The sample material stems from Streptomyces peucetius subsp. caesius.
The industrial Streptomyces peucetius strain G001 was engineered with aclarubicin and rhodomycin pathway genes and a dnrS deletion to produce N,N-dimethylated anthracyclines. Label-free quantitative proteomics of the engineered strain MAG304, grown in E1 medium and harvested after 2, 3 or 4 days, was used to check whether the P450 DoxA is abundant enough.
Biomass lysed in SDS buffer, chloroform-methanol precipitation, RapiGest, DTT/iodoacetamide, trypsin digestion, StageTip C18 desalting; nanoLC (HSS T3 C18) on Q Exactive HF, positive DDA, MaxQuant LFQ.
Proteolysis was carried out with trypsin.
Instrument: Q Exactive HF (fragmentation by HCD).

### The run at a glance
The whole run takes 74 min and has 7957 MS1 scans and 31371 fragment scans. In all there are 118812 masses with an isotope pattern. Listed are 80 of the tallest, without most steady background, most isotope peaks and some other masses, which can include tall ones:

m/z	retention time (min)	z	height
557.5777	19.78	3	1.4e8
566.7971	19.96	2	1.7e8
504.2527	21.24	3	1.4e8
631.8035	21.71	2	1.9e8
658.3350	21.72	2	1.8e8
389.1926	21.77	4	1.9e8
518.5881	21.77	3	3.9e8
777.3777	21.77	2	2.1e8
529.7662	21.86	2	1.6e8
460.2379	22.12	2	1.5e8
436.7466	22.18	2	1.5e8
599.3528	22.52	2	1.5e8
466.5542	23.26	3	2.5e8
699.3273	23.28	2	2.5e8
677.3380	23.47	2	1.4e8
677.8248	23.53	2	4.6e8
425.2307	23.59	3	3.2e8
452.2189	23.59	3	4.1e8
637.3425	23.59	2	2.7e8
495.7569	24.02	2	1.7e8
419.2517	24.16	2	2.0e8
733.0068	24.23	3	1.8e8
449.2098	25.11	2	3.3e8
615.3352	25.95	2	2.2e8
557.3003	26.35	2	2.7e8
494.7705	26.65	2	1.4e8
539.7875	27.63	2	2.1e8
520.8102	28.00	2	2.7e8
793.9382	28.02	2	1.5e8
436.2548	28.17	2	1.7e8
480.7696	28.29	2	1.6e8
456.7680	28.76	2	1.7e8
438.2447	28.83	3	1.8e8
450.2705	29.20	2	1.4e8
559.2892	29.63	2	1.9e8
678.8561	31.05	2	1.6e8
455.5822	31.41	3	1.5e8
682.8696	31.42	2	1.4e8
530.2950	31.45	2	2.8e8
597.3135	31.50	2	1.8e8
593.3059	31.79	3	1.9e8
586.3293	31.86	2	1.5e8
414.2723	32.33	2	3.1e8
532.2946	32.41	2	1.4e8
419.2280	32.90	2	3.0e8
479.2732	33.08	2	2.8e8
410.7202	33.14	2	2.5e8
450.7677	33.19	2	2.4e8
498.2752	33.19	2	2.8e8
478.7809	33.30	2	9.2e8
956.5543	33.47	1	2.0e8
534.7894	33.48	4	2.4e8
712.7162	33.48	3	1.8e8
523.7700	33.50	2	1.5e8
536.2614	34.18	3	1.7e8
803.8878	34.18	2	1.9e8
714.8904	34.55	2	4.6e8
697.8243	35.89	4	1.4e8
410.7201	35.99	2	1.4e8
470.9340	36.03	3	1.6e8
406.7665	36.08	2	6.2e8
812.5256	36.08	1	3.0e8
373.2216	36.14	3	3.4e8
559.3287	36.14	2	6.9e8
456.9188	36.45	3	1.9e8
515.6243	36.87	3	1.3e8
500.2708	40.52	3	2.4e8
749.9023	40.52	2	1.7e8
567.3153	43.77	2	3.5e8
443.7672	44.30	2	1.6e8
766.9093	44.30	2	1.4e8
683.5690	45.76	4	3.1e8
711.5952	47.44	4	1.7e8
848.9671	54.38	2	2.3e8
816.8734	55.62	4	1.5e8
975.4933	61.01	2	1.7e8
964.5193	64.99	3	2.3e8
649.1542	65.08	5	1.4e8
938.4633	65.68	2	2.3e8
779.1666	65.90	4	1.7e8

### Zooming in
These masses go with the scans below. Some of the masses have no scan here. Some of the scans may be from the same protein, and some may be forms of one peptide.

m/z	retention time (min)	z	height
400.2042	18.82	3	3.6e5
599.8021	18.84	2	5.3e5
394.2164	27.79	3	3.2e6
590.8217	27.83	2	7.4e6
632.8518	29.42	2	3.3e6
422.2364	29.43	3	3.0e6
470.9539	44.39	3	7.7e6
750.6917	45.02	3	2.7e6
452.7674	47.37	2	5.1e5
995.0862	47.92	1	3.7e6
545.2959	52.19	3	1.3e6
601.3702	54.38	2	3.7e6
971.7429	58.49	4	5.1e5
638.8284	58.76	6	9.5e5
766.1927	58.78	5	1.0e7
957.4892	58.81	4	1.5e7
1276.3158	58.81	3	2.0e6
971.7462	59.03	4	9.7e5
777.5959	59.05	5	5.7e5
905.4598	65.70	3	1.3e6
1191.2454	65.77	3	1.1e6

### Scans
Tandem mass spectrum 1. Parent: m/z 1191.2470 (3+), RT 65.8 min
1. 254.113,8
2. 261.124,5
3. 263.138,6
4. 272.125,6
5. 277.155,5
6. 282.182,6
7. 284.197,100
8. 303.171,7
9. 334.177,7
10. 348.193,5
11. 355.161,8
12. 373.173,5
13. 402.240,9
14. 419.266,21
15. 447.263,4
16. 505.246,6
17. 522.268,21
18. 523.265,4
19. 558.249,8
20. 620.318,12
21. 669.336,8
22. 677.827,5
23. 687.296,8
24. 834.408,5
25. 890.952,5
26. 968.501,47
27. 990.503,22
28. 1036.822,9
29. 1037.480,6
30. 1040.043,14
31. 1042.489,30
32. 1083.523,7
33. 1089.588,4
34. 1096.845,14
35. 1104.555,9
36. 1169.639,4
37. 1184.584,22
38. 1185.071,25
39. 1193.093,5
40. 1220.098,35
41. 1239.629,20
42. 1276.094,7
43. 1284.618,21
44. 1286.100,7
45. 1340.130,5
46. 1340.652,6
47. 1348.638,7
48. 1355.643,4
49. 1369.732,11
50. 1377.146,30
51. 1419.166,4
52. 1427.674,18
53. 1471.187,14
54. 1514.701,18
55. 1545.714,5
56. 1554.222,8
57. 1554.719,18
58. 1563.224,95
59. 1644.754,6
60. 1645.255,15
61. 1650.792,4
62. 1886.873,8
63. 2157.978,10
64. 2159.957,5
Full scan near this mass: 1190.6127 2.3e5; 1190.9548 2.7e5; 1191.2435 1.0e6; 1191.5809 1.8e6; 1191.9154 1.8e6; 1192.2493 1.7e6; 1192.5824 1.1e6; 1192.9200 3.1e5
Ions assigned:
  254.11 internal PSS-H2O
  261.12 internal YP
  263.14 internal VY
  272.13 internal PSS
  284.20 b3
  334.18 internal AVY
  373.17 internal PSST
  419.27 a4
  447.26 b4
  505.25 y4-NH3
  522.27 y4
  558.25 internal PSSTGQ
  620.32 y9++
  669.34 y5
  677.83 y10++
  834.41 y13++
  890.95 y14++
  968.50 y7
  990.50 y17++
  1040.04 y18++
  1083.52 y8
  1096.85 y29+++
  1104.56 y19++
  1184.58 y20++
  1220.10 y21++
  1239.63 y9
  1276.09 y22-NH3++
  1284.62 y22++
  1340.13 y23-NH3++
  1348.64 y23++
  1377.15 y24++
  1419.17 y25-NH3++
  1427.67 y25++
  1471.19 y26++
  1514.70 y27++
  1554.22 y28-H2O++
  1554.72 y28-NH3++
  1563.22 y28++
  1644.75 y29++
  1645.26 y29++ M+1
  1650.79 y13-NH3
  1886.87 b19-H2O
Peptide matches: {"LAVYPSSTGQEAC[Carbamidomethyl]EVGAALALEDRDWLFPSYR": "almost certain, 99%"}

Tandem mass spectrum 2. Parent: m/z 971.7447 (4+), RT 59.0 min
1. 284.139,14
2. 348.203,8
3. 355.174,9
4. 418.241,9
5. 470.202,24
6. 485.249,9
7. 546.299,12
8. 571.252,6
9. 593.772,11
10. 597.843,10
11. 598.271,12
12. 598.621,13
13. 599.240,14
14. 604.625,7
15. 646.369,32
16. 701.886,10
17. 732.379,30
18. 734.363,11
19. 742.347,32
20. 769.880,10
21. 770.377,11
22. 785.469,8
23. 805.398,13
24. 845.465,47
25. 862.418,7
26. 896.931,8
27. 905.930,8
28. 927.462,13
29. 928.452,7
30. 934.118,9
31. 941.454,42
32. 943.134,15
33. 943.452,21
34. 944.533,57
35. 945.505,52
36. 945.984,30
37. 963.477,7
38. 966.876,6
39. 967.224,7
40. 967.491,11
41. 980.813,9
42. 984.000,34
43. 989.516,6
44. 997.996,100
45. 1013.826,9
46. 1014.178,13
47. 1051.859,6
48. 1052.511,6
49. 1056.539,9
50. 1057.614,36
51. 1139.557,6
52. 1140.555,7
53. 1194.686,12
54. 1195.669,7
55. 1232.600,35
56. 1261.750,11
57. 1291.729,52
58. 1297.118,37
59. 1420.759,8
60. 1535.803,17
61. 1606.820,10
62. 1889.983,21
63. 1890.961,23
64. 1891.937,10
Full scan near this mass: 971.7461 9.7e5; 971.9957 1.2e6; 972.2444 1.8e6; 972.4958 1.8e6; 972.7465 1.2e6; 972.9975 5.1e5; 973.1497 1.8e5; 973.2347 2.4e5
Ions assigned:
  284.14 internal PW
  348.20 internal PHL
  355.17 internal PWA
  418.24 y4
  470.20 internal PWAD
  485.25 b4
  546.30 y5
  593.77 b11++
  597.84 y10++
  646.37 y11++
  701.89 y12-H2O++
  732.38 y6
  734.36 b14++
  742.35 b7
  769.88 b15++
  770.38 b15++ M+1
  805.40 b16++
  845.47 y7
  862.42 b17++
  896.93 b18-H2O++
  905.93 b18++
  941.45 b19++
  944.53 y8
  967.22 p-H2O++++
  967.49 p-NH3++++
  980.81 b28+++
  998.00 b20++
  1013.83 b29+++
  1057.61 y9
  1139.56 b22++
  1194.69 y10
  1232.60 b24++
  1291.73 y11
  1297.12 b25++
  1420.76 y12
  1535.80 y13
  1606.82 y14
  1889.98 y16
Peptide matches: {"RAAE[Carbamidomethyl]AADC[Carbamidomethyl]AGRPLAAANSALPWADEPHLVLWQAATR": "less likely, 25%", "[Carbamidomethyl]-RAAEAADC[Carbamidomethyl]AGRPLAAANSALPWADEPHLVLWQAATR": "less likely, 25%"}

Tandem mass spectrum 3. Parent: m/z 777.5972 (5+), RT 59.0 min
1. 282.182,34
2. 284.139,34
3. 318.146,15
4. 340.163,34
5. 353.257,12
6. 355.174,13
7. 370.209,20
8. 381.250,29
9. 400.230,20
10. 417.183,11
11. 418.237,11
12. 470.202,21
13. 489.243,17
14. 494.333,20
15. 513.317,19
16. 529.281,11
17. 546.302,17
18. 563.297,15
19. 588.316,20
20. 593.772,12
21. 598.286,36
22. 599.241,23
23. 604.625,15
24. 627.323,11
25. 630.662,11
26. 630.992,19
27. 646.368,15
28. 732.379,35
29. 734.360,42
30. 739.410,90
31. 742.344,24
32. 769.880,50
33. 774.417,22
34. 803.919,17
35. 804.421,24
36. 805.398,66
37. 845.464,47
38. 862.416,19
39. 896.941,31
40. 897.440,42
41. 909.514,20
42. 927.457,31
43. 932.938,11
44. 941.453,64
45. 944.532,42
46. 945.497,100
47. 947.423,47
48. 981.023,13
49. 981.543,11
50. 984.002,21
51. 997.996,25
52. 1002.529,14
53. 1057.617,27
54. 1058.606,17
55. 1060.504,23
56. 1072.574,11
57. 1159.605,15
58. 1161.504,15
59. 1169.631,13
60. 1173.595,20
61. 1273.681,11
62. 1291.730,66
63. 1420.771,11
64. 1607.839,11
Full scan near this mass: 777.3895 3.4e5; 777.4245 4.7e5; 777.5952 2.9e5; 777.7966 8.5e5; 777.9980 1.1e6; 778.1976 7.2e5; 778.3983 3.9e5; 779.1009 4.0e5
Ions assigned:
  282.18 internal PLA
  284.14 internal PW
  355.17 internal PWA
  400.23 y4-H2O
  418.24 y4
  470.20 internal PWAD
  546.30 y5
  593.77 b11++
  627.32 b6
  630.66 y16+++
  630.99 y16+++ M+1
  646.37 y11++
  732.38 y6
  734.36 b14++
  742.34 b7
  769.88 b15++
  803.92 y14++
  804.42 y14++ M+1
  805.40 b16++
  845.46 y7
  862.42 b17++
  932.94 b19-NH3++
  941.45 b19++
  944.53 y8
  945.50 y16++
  998.00 b20++
  1057.62 y9
  1173.60 y21++
  1291.73 y11
  1420.77 y12
Peptide matches: {"[Carbamidomethyl]-RAAEAADC[Carbamidomethyl]AGRPLAAANSALPWADEPHLVLWQAATR": "about even, 45%", "RAAE[Carbamidomethyl]AADC[Carbamidomethyl]AGRPLAAANSALPWADEPHLVLWQAATR": "less likely, 10%"}

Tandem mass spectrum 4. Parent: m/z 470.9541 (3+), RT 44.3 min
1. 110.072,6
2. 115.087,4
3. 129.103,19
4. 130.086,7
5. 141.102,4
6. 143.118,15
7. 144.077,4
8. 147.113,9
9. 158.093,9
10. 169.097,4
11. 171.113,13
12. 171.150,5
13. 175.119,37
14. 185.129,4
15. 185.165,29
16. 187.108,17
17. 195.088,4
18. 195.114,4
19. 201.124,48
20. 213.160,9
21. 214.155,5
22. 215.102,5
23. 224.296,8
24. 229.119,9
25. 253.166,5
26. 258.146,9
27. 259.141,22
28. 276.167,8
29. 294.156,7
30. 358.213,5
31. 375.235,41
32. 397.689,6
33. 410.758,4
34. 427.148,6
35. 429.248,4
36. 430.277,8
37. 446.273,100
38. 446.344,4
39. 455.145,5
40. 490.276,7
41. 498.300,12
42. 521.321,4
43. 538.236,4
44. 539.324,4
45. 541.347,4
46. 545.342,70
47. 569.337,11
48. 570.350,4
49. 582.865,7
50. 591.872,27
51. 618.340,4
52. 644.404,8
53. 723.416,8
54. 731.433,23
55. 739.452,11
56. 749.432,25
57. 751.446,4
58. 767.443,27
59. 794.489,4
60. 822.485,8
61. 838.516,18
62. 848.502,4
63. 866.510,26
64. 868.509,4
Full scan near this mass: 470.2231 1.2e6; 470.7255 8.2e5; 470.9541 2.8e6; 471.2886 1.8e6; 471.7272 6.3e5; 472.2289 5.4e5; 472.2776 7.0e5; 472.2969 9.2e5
Ions assigned:
  158.09 y1-NH3
  175.12 y1
  185.13 b2
  358.21 y3-NH3
  375.24 y3
  429.25 y4-NH3
  446.27 y4
  545.34 y5
  569.34 b12++
  570.35 y11++
  838.52 a9
  848.50 b9-H2O
  866.51 b9
Peptide matches: {"ALSAAVAPK[Carbamidomethyl]VATVR": "more likely than not, 65%"}
Protein: Alpha/beta hydrolase (OGH68_24155, A0ABY6IB99), if the peptide is right

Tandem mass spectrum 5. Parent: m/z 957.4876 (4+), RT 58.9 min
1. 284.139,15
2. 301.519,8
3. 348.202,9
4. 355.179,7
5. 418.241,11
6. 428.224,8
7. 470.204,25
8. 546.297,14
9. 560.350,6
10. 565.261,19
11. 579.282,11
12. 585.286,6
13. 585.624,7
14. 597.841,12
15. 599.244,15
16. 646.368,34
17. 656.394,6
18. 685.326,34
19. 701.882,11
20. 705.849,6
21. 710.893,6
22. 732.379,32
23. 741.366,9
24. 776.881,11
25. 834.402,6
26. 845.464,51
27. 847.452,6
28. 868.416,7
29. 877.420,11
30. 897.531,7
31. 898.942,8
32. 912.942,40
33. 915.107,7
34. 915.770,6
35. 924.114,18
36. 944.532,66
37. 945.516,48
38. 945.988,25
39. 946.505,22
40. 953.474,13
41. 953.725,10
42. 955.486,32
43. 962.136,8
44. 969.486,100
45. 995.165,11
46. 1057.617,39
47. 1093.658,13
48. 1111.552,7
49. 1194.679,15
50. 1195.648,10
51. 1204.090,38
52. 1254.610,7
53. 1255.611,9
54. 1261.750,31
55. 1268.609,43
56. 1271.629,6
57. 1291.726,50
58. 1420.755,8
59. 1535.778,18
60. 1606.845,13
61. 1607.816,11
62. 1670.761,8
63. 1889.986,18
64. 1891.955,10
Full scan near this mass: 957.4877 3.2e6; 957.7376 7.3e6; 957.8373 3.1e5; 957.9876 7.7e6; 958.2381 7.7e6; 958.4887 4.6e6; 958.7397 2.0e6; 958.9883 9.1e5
Ions assigned:
  284.14 internal PW
  348.20 internal PHL
  355.18 internal PWA
  418.24 y4
  428.22 b4
  470.20 internal PWAD
  546.30 y5
  565.26 b11++
  585.29 b18+++
  585.62 b18+++ M+1
  597.84 y10++
  599.24 internal PWADE
  646.37 y11++
  685.33 b7
  701.88 y12-H2O++
  705.85 b14++
  710.89 y12++
  732.38 y6
  741.37 b15++
  776.88 b16++
  845.46 y7
  868.42 b18-H2O++
  877.42 b18++
  912.94 b19++
  924.11 b27+++
  944.53 y8
  969.49 b20++
  1057.62 y9
  1194.68 y10
  1204.09 b24++
  1268.61 b25++
  1291.73 y11
  1420.76 y12
  1535.78 y13
  1606.85 y14
  1889.99 y16
Peptide matches: {"RAAEAADC[Carbamidomethyl]AGRPLAAANSALPWADEPHLVLWQAATR": "almost certain, 99%"}

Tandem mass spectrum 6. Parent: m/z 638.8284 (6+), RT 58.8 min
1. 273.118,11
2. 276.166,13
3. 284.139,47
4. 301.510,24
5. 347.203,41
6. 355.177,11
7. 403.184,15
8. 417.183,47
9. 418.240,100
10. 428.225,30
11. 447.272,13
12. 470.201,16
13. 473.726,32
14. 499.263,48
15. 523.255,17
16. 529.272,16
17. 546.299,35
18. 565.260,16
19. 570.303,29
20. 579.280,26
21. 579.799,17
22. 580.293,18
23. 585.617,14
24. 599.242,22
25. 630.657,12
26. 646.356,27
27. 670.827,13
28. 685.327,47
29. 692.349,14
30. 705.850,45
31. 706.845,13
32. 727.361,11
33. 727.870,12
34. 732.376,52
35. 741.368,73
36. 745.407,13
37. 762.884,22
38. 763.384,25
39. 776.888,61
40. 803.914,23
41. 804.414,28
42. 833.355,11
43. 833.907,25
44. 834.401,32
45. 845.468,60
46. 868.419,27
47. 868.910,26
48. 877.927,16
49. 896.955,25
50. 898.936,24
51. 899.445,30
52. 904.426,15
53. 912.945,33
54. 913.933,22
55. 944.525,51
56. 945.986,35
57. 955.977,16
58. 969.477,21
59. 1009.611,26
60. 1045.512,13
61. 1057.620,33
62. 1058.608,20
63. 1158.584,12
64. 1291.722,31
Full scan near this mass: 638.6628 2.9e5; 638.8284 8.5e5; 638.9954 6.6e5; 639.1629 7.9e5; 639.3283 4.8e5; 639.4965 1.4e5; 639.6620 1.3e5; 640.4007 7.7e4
Ions assigned:
  273.12 internal ANS
  276.17 y2
  284.14 internal PW
  347.20 y3
  355.18 internal PWA
  418.24 y4
  428.23 b4
  447.27 internal PHLV
  470.20 internal PWAD
  499.26 b5
  529.27 y5-NH3
  546.30 y5
  565.26 b11++
  570.30 b6
  599.24 internal PWADE
  630.66 y16+++
  646.36 y11++
  685.33 b7
  705.85 b14++
  732.38 y6
  741.37 b15++
  776.89 b16++
  803.91 y14++
  804.41 y14++ M+1
  833.91 b17++
  834.40 b17++ M+1
  845.47 y7
  868.42 b18-H2O++
  868.91 b18-NH3++
  896.96 y15++
  904.43 b19-NH3++
  912.95 b19++
  944.53 y8
  969.48 b20++
  1057.62 y9
  1291.72 y11
Peptide matches: {"RAAEAADC[Carbamidomethyl]AGRPLAAANSALPWADEPHLVLWQAATR via the M+1 peak": "almost certain, 99%"}

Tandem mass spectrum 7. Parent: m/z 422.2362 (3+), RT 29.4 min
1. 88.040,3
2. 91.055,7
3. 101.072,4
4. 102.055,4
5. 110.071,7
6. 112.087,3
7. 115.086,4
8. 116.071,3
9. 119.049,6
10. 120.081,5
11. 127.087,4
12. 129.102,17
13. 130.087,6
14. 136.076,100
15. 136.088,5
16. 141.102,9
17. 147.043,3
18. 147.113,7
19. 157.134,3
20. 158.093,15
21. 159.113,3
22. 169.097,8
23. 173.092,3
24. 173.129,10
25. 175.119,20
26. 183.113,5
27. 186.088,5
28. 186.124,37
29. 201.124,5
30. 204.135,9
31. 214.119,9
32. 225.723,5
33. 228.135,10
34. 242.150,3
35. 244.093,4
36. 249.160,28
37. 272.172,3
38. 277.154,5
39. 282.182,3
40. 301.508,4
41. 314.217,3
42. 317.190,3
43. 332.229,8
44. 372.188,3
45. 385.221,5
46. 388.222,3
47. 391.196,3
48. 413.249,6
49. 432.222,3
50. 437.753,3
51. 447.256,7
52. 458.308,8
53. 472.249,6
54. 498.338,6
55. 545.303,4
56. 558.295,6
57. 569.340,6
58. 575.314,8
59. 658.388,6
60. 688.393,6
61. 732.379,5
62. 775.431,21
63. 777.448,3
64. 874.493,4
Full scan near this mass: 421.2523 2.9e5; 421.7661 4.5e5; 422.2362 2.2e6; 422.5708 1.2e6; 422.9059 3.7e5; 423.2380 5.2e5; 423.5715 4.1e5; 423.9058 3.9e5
Ions assigned:
  88.04 imm D
  101.07 imm Q
  129.10 y1-H2O
  130.09 y1-NH3
  136.08 imm Y
  147.11 y1
  173.13 internal SI-CO
  183.11 internal SI-H2O
  186.12 y2-H2O
  201.12 internal SI
  204.14 y2
  214.12 internal NV
  228.14 internal LN
  242.15 internal IQ
  244.09 internal QD
  249.16 a2
  277.15 b2
  314.22 y3-H2O
  332.23 y3
  372.19 internal QDK
  388.22 y7++
  391.20 b3
  437.75 y8++
  447.26 y4
  575.31 y5
  688.39 y6
  775.43 y7
  874.49 y8
Peptide matches: {"YLNVSIQDKGK": "almost certain, 99%"}

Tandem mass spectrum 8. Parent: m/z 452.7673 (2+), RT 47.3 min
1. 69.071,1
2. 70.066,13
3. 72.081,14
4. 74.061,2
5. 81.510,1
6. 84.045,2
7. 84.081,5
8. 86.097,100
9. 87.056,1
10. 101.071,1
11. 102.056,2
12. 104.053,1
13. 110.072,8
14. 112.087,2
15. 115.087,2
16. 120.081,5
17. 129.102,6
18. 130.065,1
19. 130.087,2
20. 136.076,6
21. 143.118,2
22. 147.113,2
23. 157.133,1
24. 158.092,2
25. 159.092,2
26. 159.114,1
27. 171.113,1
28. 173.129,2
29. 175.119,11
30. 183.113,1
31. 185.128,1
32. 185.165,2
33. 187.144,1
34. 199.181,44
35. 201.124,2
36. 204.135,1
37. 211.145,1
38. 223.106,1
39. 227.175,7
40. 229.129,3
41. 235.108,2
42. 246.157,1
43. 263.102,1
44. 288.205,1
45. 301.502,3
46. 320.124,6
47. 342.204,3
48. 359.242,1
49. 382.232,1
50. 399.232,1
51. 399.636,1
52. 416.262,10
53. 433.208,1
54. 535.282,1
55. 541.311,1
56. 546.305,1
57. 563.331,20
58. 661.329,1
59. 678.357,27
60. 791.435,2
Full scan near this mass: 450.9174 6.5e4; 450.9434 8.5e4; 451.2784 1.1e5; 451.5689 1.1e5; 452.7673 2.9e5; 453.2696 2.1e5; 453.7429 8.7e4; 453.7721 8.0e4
Ions assigned:
  86.10 imm L/I
  112.09 imm R-NH3
  120.08 imm F
  143.12 internal GI-CO
  157.13 internal IA-CO
  158.09 y1-NH3
  171.11 internal GI
  175.12 y1
  185.13 internal IA
  199.18 a2
  227.18 b2
  229.13 y2-NH3
  235.11 internal DF-CO
  246.16 y2
  263.10 internal DF
  320.12 internal DFG
  342.20 b3
  359.24 y3
  399.23 y4-NH3
  416.26 y4
  433.21 internal IDFG
  546.31 y5-NH3
  563.33 y5
  661.33 y6-NH3
  678.36 y6
  791.44 y7
Peptide matches: {"LIDFGIAR": "more likely than not, 80%", "IIDFGIAR": "less likely, 10%", "LLDFGIAR": "less likely, 10%"}
Protein: Serine/threonine-protein kinase (OGH68_27085, A0ABY6IFZ1)

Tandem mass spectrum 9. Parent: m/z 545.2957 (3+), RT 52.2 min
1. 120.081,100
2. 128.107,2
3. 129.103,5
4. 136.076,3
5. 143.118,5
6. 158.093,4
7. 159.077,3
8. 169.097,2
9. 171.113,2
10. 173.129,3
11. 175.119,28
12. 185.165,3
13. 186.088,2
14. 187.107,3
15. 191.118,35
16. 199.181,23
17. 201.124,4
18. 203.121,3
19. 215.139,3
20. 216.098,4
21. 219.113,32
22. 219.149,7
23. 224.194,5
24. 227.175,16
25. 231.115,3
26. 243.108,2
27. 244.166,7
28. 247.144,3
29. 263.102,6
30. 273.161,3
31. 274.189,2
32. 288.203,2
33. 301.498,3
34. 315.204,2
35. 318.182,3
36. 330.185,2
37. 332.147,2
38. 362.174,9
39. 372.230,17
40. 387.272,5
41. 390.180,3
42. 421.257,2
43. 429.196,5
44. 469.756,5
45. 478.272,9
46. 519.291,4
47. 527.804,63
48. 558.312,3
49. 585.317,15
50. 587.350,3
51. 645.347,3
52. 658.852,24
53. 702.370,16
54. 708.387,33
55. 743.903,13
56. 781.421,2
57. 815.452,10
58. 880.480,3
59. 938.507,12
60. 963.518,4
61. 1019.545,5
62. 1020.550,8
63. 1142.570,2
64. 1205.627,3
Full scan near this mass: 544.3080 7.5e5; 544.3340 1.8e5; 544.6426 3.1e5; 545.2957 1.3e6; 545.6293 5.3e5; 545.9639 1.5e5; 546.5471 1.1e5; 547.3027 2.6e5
Ions assigned:
  120.08 imm F
  143.12 internal AV-CO
  158.09 y1-NH3
  171.11 internal AV
  175.12 y1
  191.12 a2
  219.11 b2
  219.15 internal VF-CO
  247.14 internal VF
  263.10 internal FD
  274.19 y2
  318.18 b3
  362.17 internal VFD
  372.23 y6++
  387.27 y3
  469.76 y8-NH3++
  478.27 y8++
  519.29 y9-NH3++
  527.80 y9++
  585.32 y10++
  587.35 y5
  658.85 y11++
  708.39 y12++
  743.90 y13++
  938.51 y8-NH3
Peptide matches: {"FAVFDVPDRAELVR": "almost certain, 99%"}

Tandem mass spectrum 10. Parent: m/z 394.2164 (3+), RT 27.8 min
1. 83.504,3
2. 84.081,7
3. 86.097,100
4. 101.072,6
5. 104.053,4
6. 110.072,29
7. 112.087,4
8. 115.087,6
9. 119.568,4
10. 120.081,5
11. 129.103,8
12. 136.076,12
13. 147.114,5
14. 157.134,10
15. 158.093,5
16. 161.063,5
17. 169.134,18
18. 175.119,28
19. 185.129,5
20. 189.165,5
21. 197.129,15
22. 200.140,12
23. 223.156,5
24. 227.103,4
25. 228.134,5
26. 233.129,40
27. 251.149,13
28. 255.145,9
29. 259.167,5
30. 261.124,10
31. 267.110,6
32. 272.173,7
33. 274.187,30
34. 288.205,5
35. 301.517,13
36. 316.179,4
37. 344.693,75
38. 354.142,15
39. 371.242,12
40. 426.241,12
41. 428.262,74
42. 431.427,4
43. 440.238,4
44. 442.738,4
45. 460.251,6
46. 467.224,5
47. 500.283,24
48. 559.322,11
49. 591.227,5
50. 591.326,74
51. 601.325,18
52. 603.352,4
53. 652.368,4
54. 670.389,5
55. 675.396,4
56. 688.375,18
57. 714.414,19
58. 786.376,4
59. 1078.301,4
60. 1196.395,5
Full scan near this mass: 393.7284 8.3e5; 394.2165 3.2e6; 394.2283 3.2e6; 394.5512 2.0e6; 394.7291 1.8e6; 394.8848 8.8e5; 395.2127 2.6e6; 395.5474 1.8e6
Ions assigned:
  86.10 imm L/I
  110.07 imm H
  112.09 imm R-NH3
  158.09 y1-NH3
  175.12 y1
  274.19 y2
  354.14 internal SEH
  426.24 y7++
  467.22 b4
  500.28 y4
  601.33 y5
  714.41 y6
Peptide matches: {"ISEHLTPEVR": "almost certain, 99%"}
Protein: Argininosuccinate lyase (argH, A0ABY6I2E9)

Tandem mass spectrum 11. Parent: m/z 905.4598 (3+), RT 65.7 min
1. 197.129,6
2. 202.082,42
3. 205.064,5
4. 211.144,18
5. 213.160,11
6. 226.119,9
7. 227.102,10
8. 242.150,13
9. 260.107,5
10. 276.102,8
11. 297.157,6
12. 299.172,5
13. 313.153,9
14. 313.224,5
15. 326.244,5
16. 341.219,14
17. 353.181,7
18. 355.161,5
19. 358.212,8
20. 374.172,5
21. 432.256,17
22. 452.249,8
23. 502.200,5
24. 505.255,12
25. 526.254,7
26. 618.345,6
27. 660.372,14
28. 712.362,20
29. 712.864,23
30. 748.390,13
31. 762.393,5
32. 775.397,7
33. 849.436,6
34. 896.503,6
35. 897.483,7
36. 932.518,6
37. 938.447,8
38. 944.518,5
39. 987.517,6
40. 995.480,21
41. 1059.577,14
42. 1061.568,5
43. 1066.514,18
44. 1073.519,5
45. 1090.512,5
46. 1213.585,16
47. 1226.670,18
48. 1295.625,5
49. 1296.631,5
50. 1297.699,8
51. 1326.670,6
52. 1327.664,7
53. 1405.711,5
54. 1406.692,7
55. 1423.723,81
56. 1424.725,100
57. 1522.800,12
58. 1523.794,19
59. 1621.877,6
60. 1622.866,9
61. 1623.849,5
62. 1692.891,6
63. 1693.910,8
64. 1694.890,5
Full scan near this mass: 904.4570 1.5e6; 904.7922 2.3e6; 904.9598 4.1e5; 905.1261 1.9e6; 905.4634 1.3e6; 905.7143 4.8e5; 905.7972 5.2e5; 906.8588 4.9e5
Ions assigned: no ion series assigned
Peptide matches: no reliable match

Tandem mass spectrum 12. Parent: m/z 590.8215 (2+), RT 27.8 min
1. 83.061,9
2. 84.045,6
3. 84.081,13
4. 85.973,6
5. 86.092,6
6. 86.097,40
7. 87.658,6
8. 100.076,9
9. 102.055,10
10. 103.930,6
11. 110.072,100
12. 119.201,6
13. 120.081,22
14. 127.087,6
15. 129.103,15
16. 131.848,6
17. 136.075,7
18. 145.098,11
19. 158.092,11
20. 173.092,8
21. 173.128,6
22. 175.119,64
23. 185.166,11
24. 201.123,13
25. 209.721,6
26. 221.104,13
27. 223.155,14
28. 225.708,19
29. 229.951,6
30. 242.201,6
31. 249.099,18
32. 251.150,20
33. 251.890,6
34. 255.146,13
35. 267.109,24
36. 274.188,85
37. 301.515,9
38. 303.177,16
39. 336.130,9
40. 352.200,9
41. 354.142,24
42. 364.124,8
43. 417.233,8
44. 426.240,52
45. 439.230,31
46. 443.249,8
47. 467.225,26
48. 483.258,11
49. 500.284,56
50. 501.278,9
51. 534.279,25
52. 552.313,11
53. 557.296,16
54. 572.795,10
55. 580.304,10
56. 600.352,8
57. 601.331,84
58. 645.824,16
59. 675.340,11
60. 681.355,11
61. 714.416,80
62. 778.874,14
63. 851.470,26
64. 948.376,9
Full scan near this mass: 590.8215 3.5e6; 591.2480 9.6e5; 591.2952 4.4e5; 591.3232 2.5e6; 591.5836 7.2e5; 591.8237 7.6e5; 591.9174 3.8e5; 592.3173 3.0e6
The same neutral mass as scan 10, at another charge and at about the same time. Recurring here: that scan's b4, y1, y2, y4, y5, y6 and y7++.
Ions assigned:
  84.05 imm E-H2O
  86.10 imm L/I
  102.06 imm E
  110.07 imm H
  158.09 y1-NH3
  173.13 a2
  175.12 y1
  201.12 b2
  223.16 internal HL-CO
  249.10 internal EH-H2O
  251.15 internal HL
  267.11 internal EH
  274.19 y2
  336.13 internal SEH-H2O
  352.20 internal HLT
  354.14 internal SEH
  417.23 y7-H2O++
  426.24 y7++
  439.23 a4
  467.23 b4
  483.26 y4-NH3
  500.28 y4
  534.28 y9++
  552.31 a5
  580.30 b5
  601.33 y5
  681.36 b6
  714.42 y6
  851.47 y7
Peptide matches: {"ISEHLTPEVR": "almost certain, 99%"}
Protein: Argininosuccinate lyase (argH, A0ABY6I2E9)

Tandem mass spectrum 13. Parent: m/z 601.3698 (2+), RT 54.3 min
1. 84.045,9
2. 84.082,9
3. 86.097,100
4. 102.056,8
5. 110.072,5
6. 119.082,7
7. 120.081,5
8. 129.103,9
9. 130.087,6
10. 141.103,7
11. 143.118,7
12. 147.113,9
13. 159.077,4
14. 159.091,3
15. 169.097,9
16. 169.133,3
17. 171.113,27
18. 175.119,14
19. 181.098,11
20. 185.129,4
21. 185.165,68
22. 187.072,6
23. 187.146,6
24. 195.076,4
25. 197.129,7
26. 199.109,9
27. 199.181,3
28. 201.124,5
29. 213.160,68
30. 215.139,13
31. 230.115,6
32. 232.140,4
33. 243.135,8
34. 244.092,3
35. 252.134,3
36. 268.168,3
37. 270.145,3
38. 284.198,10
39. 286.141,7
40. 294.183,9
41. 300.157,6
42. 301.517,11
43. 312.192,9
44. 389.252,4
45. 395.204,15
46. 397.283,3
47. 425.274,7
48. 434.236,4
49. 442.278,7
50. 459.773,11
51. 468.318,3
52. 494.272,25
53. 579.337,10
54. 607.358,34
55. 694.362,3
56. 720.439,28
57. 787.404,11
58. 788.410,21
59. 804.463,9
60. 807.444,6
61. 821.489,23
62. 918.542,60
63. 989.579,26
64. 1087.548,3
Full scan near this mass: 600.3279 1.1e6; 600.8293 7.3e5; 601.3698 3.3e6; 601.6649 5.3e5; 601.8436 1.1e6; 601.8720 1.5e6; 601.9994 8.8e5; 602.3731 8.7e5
Ions assigned:
  86.10 imm L/I
  141.10 internal AP-CO
  169.10 internal AP
  171.11 internal PT-CO
  175.12 y1
  181.10 internal PT-H2O
  185.13 internal LA
  185.17 a2
  187.15 internal TL-CO
  197.13 internal TL-H2O
  199.11 internal PT
  213.16 b2
  215.14 internal TL
  232.14 y2
  252.13 internal APT-H2O
  270.15 internal APT
  284.20 b3
  294.18 internal PTL-H2O
  312.19 internal PTL
  395.20 y3
  425.27 internal PTLL
  459.77 y8++
  494.27 y4
  607.36 y5
  720.44 y6
  804.46 y7-NH3
  821.49 y7
  918.54 y8
  989.58 y9
Peptide matches: {"VLAPTLLVYGR": "almost certain, 99%"}
Protein: Alpha/beta hydrolase (OGH68_24155, A0ABY6IB99)

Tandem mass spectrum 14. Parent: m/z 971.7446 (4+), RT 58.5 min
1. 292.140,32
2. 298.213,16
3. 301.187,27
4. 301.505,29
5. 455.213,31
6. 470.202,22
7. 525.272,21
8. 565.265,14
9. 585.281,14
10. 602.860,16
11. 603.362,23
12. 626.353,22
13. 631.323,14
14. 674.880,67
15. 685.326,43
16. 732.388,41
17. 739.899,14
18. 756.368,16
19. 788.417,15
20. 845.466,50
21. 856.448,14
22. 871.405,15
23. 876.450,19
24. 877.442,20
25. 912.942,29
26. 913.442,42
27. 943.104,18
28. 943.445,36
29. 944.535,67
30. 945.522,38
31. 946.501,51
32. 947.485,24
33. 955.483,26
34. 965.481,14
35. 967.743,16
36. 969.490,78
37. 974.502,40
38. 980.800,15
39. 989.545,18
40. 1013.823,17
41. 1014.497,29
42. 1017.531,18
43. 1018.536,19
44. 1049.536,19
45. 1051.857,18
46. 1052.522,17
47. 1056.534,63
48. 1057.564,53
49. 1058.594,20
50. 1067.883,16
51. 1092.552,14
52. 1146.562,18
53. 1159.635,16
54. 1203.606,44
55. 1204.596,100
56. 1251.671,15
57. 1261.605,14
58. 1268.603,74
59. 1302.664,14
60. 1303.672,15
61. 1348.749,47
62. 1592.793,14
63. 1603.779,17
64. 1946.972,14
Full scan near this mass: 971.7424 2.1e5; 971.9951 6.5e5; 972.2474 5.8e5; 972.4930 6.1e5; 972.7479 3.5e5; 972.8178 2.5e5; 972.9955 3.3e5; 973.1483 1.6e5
Ions assigned:
  292.14 internal PH[Carbamidomethyl]
  470.20 internal PWAD
  565.27 b11++
  585.28 b18+++
  626.35 y10++
  674.88 y11++
  685.33 b7
  732.39 y6
  845.47 y7
  912.94 b19++
  913.44 b19++ M+1
  943.10 b27+++
  943.45 b27+++ M+1
  944.54 y8
  965.48 y16-NH3++
  969.49 b20++
  980.80 b28+++
  1013.82 b29+++
  1057.56 y18-NH3++
  1146.56 b23++
  1203.61 b34+++
  1251.67 y10
  1268.60 b25++
  1348.75 y11
  1592.79 y13
  1946.97 y16
Peptide matches: {"RAAEAADC[Carbamidomethyl]AGRPLAAANSALPWADEPH[Carbamidomethyl]LVLWQAATR": "about even, 40%"}

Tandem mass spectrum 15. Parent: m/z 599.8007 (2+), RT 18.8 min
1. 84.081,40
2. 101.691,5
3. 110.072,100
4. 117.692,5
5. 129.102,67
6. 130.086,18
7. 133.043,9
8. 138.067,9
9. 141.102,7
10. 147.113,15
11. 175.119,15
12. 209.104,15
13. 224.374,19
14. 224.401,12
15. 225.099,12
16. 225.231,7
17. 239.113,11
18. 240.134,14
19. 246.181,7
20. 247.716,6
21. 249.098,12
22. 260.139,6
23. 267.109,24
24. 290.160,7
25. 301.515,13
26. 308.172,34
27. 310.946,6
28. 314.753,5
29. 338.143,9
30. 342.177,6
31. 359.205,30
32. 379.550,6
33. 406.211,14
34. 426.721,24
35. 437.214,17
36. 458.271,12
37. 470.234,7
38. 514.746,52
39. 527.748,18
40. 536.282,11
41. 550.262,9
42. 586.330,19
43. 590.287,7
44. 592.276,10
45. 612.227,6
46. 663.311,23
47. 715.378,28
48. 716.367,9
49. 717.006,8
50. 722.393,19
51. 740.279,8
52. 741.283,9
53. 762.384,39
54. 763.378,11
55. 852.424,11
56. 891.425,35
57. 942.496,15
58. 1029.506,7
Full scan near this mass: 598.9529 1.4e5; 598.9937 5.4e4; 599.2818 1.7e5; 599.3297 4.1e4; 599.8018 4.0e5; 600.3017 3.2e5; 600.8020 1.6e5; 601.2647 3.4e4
Ions assigned:
  84.08 imm K-NH3
  110.07 imm H
  129.10 y1-H2O
  130.09 y1-NH3
  133.04 imm C(cam)
  147.11 y1
  246.18 y2
  290.16 b3-H2O
  308.17 b3
  338.14 internal AHE
  406.21 y3
  437.21 b4
  514.75 y9++
  536.28 b5
  550.26 y10++
  592.28 y5
  663.31 y6
  762.38 y7
  891.43 y8
Peptide matches: {"VAHEVAGEC[Carbamidomethyl]VK": "almost certain, 99%"}
Protein: Argininosuccinate lyase (argH, A0ABY6I2E9)

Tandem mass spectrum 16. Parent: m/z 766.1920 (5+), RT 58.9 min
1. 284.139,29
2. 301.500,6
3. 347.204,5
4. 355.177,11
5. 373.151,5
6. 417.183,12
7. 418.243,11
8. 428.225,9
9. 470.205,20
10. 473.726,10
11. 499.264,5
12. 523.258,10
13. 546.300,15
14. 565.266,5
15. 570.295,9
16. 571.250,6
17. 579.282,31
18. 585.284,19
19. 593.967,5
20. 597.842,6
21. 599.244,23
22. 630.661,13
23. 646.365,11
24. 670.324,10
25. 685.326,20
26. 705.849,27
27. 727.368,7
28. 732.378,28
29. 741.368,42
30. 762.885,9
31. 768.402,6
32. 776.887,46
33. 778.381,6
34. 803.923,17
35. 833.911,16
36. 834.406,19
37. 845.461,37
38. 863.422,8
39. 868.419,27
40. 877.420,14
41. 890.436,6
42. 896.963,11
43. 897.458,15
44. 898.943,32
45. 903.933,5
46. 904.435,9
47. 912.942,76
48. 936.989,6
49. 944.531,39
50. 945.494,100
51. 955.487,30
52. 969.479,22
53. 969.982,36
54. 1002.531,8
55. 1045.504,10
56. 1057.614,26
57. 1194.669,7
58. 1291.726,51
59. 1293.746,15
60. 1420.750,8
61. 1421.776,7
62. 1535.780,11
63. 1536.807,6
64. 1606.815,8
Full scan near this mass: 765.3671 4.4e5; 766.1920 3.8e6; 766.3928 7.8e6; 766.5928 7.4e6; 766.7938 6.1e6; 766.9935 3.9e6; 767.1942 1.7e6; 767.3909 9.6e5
The same neutral mass as scan 5, in a different charge state and at about the same time. Recurring here: that scan's y9, y10, y10++, y11, y11++, y12, y13 and y14.
Ions assigned:
  284.14 internal PW
  347.20 y3
  355.18 internal PWA
  373.15 internal WAD
  418.24 y4
  428.23 b4
  470.21 internal PWAD
  499.26 b5
  546.30 y5
  565.27 b11++
  570.30 b6
  585.28 b18+++
  597.84 y10++
  599.24 internal PWADE
  630.66 y16+++
  646.37 y11++
  670.32 b13++
  685.33 b7
  705.85 b14++
  732.38 y6
  741.37 b15++
  768.40 y13++
  776.89 b16++
  803.92 y14++
  833.91 b17++
  834.41 b17++ M+1
  845.46 y7
  868.42 b18-H2O++
  877.42 b18++
  896.96 y15++
  897.46 y15++ M+1
  903.93 b19-H2O++
  904.44 b19-NH3++
  912.94 b19++
  936.99 y16-NH3++
  944.53 y8
  945.49 y16++
  969.48 b20++
  969.98 b20++ M+1
  1057.61 y9
  1194.67 y10
  1291.73 y11
  1420.75 y12
  1535.78 y13
  1606.82 y14
Peptide matches: {"RAAEAADC[Carbamidomethyl]AGRPLAAANSALPWADEPHLVLWQAATR": "almost certain, 99%"}

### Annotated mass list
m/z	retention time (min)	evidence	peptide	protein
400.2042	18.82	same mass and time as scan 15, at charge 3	VAHEVAGEC[Carbamidomethyl]VK	argH
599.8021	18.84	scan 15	VAHEVAGEC[Carbamidomethyl]VK	argH
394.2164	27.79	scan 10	ISEHLTPEVR	argH
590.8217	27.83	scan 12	ISEHLTPEVR	argH
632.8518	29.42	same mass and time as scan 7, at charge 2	YLNVSIQDKGK	-
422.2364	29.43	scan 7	YLNVSIQDKGK	-
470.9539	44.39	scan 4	ALSAAVAPK[Carbamidomethyl]VATVR (uncertain)	Alpha/beta hydrolase (A0ABY6IB99), if the peptide is right
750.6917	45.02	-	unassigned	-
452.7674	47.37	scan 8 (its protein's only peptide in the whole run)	LIDFGIAR (I or L uncertain)	Serine/threonine-protein kinase (A0ABY6IFZ1) (rests on one peptide)
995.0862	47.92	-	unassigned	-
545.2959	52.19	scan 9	FAVFDVPDRAELVR	-
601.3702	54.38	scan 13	VLAPTLLVYGR	Alpha/beta hydrolase (A0ABY6IB99)
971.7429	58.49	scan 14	RAAEAADC[Carbamidomethyl]AGRPLAAANSALPWADEPH[Carbamidomethyl]LVLWQAATR (only a guess)	-
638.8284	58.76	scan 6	RAAEAADC[Carbamidomethyl]AGRPLAAANSALPWADEPHLVLWQAATR via the M+1 peak	-
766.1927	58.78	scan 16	RAAEAADC[Carbamidomethyl]AGRPLAAANSALPWADEPHLVLWQAATR	-
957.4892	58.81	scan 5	RAAEAADC[Carbamidomethyl]AGRPLAAANSALPWADEPHLVLWQAATR	-
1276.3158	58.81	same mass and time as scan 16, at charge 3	RAAEAADC[Carbamidomethyl]AGRPLAAANSALPWADEPHLVLWQAATR	-
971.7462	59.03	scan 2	RAAE[Carbamidomethyl]AADC[Carbamidomethyl]AGRPLAAANSALPWADEPHLVLWQAATR (only a guess)	-
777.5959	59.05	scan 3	[Carbamidomethyl]-RAAEAADC[Carbamidomethyl]AGRPLAAANSALPWADEPHLVLWQAATR (only a guess)	-
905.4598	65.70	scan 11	unassigned	-
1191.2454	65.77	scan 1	LAVYPSSTGQEAC[Carbamidomethyl]EVGAALALEDRDWLFPSYR	-

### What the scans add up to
- Scans 10, 12 and 15: 2 peptides of Argininosuccinate lyase (argH, A0ABY6I2E9). These scans cover residues 391-401 and 421-430 of its 476 residues.